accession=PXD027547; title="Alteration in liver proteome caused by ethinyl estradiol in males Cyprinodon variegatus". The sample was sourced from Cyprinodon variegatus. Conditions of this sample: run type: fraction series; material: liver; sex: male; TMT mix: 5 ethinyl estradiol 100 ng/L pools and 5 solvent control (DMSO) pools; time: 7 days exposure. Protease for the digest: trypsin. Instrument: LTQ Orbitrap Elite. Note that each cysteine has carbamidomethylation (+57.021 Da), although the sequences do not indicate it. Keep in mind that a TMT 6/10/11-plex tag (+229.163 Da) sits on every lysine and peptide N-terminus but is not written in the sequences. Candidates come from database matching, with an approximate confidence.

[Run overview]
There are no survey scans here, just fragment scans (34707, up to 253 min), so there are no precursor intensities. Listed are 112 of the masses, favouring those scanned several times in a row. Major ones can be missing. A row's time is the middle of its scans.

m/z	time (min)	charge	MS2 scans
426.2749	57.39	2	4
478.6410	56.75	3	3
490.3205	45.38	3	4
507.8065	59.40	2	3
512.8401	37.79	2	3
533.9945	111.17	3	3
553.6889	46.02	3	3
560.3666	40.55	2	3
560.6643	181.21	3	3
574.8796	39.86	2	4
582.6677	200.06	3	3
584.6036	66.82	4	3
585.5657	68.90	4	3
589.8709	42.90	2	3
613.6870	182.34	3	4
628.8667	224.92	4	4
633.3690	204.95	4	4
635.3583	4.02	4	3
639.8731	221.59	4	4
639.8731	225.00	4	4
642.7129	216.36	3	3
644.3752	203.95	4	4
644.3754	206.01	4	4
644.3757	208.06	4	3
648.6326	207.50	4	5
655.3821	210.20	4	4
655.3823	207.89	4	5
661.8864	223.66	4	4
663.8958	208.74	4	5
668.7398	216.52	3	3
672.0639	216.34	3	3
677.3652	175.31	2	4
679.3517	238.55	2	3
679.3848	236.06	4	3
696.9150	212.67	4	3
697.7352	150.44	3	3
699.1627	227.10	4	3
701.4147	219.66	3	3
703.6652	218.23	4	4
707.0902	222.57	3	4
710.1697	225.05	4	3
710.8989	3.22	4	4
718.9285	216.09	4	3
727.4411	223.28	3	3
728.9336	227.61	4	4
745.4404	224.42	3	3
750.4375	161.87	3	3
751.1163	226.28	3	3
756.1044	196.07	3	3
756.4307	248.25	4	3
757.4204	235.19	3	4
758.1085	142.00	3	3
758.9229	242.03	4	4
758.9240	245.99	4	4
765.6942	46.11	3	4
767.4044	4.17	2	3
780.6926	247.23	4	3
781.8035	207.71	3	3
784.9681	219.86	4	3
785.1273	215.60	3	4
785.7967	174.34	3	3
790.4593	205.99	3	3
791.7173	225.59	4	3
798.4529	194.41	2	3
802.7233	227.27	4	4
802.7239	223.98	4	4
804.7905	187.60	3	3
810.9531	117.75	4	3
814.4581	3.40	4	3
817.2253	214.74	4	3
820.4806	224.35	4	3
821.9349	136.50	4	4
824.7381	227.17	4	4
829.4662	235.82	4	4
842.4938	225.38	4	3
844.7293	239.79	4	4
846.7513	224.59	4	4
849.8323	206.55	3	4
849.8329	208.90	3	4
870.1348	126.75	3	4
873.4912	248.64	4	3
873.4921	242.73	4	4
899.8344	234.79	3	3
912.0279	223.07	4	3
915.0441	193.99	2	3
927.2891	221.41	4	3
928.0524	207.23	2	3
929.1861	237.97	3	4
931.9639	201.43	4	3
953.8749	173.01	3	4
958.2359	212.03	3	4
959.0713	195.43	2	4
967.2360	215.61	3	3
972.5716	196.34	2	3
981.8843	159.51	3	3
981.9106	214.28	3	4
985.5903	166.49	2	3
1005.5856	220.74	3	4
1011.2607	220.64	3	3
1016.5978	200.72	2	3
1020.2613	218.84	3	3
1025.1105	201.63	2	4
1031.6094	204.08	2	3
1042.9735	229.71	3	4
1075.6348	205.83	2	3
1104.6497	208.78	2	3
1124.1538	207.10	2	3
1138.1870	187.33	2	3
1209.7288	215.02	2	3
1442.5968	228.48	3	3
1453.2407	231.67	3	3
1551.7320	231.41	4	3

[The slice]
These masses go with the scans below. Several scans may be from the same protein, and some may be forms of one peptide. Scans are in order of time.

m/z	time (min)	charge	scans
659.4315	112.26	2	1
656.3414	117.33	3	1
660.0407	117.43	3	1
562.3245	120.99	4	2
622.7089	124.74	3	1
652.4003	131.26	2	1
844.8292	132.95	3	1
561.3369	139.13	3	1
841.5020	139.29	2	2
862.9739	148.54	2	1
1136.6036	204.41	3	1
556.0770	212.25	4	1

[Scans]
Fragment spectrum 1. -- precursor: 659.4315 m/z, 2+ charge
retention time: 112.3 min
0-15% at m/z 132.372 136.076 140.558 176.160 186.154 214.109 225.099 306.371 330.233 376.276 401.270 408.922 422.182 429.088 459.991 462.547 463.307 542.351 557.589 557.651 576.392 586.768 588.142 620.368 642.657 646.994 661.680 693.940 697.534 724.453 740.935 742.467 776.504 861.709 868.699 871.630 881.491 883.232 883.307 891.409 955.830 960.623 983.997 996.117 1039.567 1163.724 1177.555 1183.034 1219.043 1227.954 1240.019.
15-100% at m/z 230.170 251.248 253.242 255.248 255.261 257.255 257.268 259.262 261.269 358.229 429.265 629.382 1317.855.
Assignment: QAISLLSK, 99%
Interpreted peaks: 230.170 -> whole tag, 330.233 -> a1, 358.229 -> b1, 376.276 -> y1, 401.270 -> a2, 429.265 -> b2, 463.307 -> y2, 542.351 -> b3, 576.392 -> y3, 629.382 -> b4, 724.453 -> b5-H2O, 742.467 -> b5, 776.504 -> y5, 960.623 -> y7, 1317.855 -> precursor

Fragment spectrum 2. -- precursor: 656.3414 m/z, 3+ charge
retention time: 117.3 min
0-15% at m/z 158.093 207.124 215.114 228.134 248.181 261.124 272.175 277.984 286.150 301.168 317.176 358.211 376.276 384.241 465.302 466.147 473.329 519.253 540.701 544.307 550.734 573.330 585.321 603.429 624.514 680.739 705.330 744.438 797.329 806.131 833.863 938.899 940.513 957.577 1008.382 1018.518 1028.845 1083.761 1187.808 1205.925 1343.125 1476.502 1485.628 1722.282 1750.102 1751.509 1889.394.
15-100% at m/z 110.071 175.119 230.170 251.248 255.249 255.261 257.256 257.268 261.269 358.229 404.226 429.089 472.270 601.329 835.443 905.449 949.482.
Assignment: QWGPHNISIWDTAGR, 99%
Interpreted peaks: 110.071 -> H immonium, 158.093 -> y1-NH3, 175.119 -> y1, 215.114 -> y2-NH3, 228.134 -> internal-NI, 230.170 -> whole tag, 286.150 -> y3-NH3, 358.229 -> b1, 404.226 -> y4, 519.253 -> y5, 544.307 -> b2, 573.330 -> a3, 601.329 -> b3, 705.330 -> y6, 835.443 -> b5, 905.449 -> y8, 949.482 -> b6

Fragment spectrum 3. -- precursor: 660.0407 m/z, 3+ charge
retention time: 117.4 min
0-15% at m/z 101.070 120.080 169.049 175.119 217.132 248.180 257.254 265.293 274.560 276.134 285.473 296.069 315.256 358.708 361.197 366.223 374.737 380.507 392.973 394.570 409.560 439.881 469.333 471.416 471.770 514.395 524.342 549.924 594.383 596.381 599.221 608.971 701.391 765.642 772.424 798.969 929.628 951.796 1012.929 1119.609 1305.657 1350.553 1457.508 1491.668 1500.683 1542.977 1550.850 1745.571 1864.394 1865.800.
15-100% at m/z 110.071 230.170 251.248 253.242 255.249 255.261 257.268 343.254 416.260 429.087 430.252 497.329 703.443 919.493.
Assignment: LPGPHQTVFAGIDQIR, 99%
Interpreted peaks: 101.070 -> Q immonium, 110.071 -> H immonium, 120.080 -> F immonium, 175.119 -> y1, 230.170 -> whole tag, 276.134 -> internal-FAG, 315.256 -> a1, 343.254 -> b1, 366.223 -> b5^2, 416.260 -> y3, 430.252 -> b6^2, 469.333 -> a3, 471.770 -> b7-H2O^2, 497.329 -> b3, 594.383 -> b4, 701.391 -> y6, 772.424 -> y7, 919.493 -> y8, 1119.609 -> y10

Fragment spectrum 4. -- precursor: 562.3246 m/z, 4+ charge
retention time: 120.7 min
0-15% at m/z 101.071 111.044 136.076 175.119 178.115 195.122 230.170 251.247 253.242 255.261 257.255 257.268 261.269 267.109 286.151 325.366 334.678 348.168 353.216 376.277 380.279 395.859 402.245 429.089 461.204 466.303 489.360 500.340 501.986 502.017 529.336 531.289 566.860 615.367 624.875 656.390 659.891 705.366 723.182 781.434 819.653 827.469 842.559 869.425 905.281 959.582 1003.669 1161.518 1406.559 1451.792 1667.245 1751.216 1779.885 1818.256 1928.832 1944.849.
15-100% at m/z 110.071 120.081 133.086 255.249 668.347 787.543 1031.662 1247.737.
Assignment: KSLPFTDAFIHEVQR, 99%
Interpreted peaks: 101.071 -> Q immonium, 110.071 -> H immonium, 120.081 -> F immonium, 175.119 -> y1, 230.170 -> whole tag, 267.109 -> internal-HE, 286.151 -> y2-NH3, 334.678 -> y5^2, 402.245 -> y3, 461.204 -> internal-PFTD, 531.289 -> y4, 566.860 -> b6^2, 615.367 -> b7-H2O^2, 659.891 -> b8^2, 668.347 -> y5, 781.434 -> y6, 787.543 -> b3, 1003.669 -> a5, 1031.662 -> b5, 1247.737 -> b7

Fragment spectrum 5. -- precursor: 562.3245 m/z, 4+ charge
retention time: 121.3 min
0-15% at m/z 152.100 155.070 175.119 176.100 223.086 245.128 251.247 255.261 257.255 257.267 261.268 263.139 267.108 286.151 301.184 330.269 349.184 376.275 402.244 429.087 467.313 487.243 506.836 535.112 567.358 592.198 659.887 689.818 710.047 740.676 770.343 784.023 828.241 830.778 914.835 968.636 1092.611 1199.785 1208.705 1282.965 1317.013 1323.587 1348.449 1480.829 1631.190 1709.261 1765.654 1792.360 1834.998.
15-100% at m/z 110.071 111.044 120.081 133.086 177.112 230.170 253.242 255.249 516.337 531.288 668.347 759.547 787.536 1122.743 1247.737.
Same precursor as scan 4. The peaks in common include scan 4's b3, b7, b8^2, y1, y3, y4 and y5.
Assignment: KSLPFTDAFIHEVQR, 99%
Interpreted peaks: 110.071 -> H immonium, 120.081 -> F immonium, 175.119 -> y1, 230.170 -> whole tag, 286.151 -> y2-NH3, 402.244 -> y3, 487.243 -> y12^3, 516.337 -> b5^2, 531.288 -> y4, 659.887 -> b8^2, 668.347 -> y5, 759.547 -> a3, 787.536 -> b3, 1247.737 -> b7

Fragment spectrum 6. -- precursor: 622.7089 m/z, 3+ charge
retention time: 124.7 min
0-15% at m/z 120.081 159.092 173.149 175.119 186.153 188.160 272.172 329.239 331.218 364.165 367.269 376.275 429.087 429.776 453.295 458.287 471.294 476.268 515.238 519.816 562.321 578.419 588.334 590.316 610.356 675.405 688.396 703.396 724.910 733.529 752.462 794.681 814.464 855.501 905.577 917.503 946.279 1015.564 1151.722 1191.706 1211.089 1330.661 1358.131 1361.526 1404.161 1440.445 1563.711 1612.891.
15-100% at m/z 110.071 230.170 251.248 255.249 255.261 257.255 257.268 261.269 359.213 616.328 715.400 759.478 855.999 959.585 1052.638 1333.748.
Assignment: EWAVVFGDKK, 99%
Interpreted peaks: 120.081 -> F immonium, 159.092 -> W immonium, 230.170 -> whole tag, 331.218 -> a1, 359.213 -> b1, 367.269 -> y2^2, 376.275 -> y1, 453.295 -> y4^2, 588.334 -> a3, 616.328 -> b3, 715.400 -> b4, 733.529 -> y2, 814.464 -> b5, 905.577 -> y4, 1052.638 -> y5, 1151.722 -> y6

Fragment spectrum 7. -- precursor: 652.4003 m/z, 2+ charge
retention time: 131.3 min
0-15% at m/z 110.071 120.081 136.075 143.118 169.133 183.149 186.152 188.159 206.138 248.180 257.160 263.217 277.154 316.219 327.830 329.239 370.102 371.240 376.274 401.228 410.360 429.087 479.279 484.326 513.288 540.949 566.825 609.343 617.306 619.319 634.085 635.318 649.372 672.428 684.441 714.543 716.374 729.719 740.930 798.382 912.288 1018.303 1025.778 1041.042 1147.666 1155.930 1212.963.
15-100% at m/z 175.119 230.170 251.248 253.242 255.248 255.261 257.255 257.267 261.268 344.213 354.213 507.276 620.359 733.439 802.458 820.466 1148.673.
Assignment: NYLLSLPVR, 99%
Interpreted peaks: 136.075 -> Y immonium, 175.119 -> y1, 230.170 -> whole tag, 257.160 -> y2-NH3, 316.219 -> a1, 344.213 -> b1, 354.213 -> y3-NH3, 371.240 -> y3, 479.279 -> a2, 484.326 -> y4, 507.276 -> b2, 620.359 -> b3, 684.441 -> y6, 733.439 -> b4, 802.458 -> b5-H2O

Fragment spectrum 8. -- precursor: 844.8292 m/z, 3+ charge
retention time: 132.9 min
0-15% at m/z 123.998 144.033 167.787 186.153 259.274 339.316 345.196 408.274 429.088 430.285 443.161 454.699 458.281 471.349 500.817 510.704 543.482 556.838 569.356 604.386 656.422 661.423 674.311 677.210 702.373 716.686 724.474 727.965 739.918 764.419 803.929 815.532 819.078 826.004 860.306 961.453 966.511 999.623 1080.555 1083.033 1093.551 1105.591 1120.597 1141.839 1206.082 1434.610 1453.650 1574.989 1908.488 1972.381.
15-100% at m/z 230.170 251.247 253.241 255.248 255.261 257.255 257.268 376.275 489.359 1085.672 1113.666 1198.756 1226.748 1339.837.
Assignment: DLKPSNLLLNTTCDLK, 95%
Interpreted peaks: 230.170 -> whole tag, 345.196 -> b1, 376.275 -> y1, 408.274 -> b3^2, 430.285 -> a2, 458.281 -> b2, 471.349 -> y2-H2O, 489.359 -> y2, 604.386 -> y3, 764.419 -> y4, 815.532 -> b3, 966.511 -> y6, 999.623 -> b5, 1080.555 -> y7, 1085.672 -> a6, 1113.666 -> b6, 1198.756 -> a7, 1226.748 -> b7, 1339.837 -> b8

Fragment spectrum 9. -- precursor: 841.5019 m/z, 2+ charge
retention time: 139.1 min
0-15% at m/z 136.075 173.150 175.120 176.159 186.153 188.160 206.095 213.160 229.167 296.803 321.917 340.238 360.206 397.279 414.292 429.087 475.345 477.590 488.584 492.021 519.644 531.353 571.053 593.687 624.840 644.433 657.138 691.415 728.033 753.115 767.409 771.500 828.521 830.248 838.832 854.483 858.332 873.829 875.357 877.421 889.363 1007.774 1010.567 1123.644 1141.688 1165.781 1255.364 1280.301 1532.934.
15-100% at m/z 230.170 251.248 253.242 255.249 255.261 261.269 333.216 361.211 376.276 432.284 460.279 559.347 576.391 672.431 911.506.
Assignment: MVVLVGYDTVK, 99%
Interpreted peaks: 136.075 -> Y immonium, 213.160 -> internal-VL, 230.170 -> whole tag, 333.216 -> a1, 361.211 -> b1, 376.276 -> y1, 432.284 -> a2, 460.279 -> b2, 475.345 -> y2, 531.353 -> a3, 559.347 -> b3, 576.391 -> y3, 644.433 -> a4, 672.431 -> b4, 691.415 -> y4, 771.500 -> b5, 828.521 -> b6, 854.483 -> y5, 911.506 -> y6, 1010.567 -> y7

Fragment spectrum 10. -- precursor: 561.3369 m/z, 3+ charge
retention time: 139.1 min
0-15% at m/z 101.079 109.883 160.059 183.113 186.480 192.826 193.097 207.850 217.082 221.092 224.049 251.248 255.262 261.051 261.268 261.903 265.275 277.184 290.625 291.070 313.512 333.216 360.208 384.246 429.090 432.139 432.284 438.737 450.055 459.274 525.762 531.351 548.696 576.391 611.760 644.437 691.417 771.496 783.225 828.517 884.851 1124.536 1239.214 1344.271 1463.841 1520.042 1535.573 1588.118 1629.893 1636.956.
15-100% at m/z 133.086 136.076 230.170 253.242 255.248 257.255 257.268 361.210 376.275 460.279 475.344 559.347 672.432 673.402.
Same neutral mass as scan 9, at another charge and at about the same time. Shared peaks include scan 9's b3, b4, b5, b6, y1, y2, y3 and y4.
Assignment: MVVLVGYDTVK, 99%
Interpreted peaks: 136.076 -> Y immonium, 193.097 -> internal-GY-CO, 217.082 -> internal-DT, 221.092 -> internal-GY, 230.170 -> whole tag, 333.216 -> a1, 361.210 -> b1, 376.275 -> y1, 432.284 -> a2, 460.279 -> b2, 475.344 -> y2, 531.351 -> a3, 559.347 -> b3, 576.391 -> y3, 644.437 -> a4, 672.432 -> b4, 673.402 -> y4-H2O, 691.417 -> y4, 771.496 -> b5, 828.517 -> b6

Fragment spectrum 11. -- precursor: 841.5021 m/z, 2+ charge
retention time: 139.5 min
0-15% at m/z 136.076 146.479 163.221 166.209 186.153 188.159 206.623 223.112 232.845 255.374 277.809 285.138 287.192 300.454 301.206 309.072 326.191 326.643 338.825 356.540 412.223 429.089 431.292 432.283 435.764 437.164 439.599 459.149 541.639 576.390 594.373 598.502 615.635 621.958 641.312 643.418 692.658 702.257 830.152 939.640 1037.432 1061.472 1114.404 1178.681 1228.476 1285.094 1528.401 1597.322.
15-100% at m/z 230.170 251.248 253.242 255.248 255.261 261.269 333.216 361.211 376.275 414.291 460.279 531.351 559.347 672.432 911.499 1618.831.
Same precursor as scan 9 and at about the same time. Recurring here: that scan's b1, b2, b3, b4, y1, y3 and y6.
Assignment: MVVLVGYDTVK, 99%
Interpreted peaks: 136.076 -> Y immonium, 230.170 -> whole tag, 333.216 -> a1, 361.211 -> b1, 376.275 -> y1, 432.283 -> a2, 437.164 -> internal-GYDT, 460.279 -> b2, 531.351 -> a3, 559.347 -> b3, 576.390 -> y3, 672.432 -> b4, 911.499 -> y6

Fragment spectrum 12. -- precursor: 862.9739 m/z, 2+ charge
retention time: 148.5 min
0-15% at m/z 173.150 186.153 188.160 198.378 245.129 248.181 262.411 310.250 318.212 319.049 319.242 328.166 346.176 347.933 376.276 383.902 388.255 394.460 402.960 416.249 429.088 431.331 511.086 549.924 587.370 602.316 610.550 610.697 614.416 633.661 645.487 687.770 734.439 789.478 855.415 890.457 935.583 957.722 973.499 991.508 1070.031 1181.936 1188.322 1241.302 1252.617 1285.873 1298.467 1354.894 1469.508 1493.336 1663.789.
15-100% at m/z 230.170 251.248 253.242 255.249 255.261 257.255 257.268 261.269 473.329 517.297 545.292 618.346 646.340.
Assignment: WETPFTFNPK, 99%
Interpreted peaks: 230.170 -> whole tag, 328.166 -> internal-TPF-H2O, 346.176 -> internal-TPF, 376.276 -> y1, 388.255 -> a1, 416.249 -> b1, 473.329 -> y2, 517.297 -> a2, 545.292 -> b2, 587.370 -> y3, 618.346 -> a3, 646.340 -> b3, 734.439 -> y4, 890.457 -> b5, 973.499 -> b6-H2O, 991.508 -> b6, 1252.617 -> b8

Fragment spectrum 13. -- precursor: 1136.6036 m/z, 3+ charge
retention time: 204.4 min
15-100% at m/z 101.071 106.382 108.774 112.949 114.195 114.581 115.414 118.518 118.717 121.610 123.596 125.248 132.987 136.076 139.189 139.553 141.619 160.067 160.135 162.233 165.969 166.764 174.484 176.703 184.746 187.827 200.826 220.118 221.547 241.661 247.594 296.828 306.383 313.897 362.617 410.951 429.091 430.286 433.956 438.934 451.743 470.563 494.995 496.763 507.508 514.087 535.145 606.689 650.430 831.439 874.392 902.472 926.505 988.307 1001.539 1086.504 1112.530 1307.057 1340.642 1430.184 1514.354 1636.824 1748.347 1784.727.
Assignment: ISQSADAVNQYIVSLQTQAAPLTQDFLTR, 60%
Interpreted peaks: 101.071 -> Q immonium, 136.076 -> Y immonium, 430.286 -> b2, 831.439 -> b6, 902.472 -> b7, 1001.539 -> b8

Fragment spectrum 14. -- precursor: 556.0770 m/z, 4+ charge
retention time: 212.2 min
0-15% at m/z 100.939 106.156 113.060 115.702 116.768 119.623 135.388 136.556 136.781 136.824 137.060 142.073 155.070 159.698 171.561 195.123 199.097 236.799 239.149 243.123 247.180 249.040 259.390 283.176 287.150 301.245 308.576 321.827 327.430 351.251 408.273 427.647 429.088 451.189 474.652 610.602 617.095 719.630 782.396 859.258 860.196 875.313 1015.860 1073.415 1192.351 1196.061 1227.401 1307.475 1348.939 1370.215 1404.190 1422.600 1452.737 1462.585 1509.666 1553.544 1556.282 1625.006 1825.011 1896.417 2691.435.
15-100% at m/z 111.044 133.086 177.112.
Assignment: no peptide assigned

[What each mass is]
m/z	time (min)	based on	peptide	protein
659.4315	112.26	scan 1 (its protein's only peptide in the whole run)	QAISLLSK	Sugar phosphate phosphatase (A0A3Q2E0D2) (rests on one peptide)
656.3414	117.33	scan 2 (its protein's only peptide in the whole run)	QWGPHNISIWDTAGR	Ras-related protein Rab-20 (A0A3Q2GM43) (rests on one peptide)
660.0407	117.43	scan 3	LPGPHQTVFAGIDQIR	a variant or close relative of Cytochrome P450 2F5-like (A0A3Q2FQF3)
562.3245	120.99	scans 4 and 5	KSLPFTDAFIHEVQR	Cytochrome P450 2F5-like (A0A3Q2FQF3)
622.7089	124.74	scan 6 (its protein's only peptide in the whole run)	EWAVVFGDKK	SPRY domain containing 4 (A0A3Q2FYZ7) (rests on one peptide)
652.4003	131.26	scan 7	NYLLSLPVR	mitogen-activated protein kinase (A0A3Q2D9I5)
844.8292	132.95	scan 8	DLKPSNLLLNTTCDLK	mitogen-activated protein kinase (A0A3Q2D9I5)
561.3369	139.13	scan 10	MVVLVGYDTVK	Cytochrome P450 2F5-like (A0A3Q2FQF3)
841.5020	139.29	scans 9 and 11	MVVLVGYDTVK	Cytochrome P450 2F5-like (A0A3Q2FQF3)
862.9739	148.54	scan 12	WETPFTFNPK	Cytochrome P450 2F5-like (A0A3Q2FQF3)
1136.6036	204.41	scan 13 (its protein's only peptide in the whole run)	ISQSADAVNQYIVSLQTQAAPLTQDFLTR (uncertain)	Apolipoprotein A-IV (A0A3Q2CTA7), if the peptide is right (rests on one peptide)
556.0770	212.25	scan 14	unknown	-

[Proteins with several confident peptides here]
- Scans 3, 4, 5, 9, 10, 11 and 12: 4 peptides of Cytochrome P450 2F5-like (A0A3Q2FQF3) or of its close relatives.
- Scans 7 and 8: 2 peptides of mitogen-activated protein kinase (A0A3Q2D9I5). These scans cover residues 140-155 and 253-261 of its 351 residues.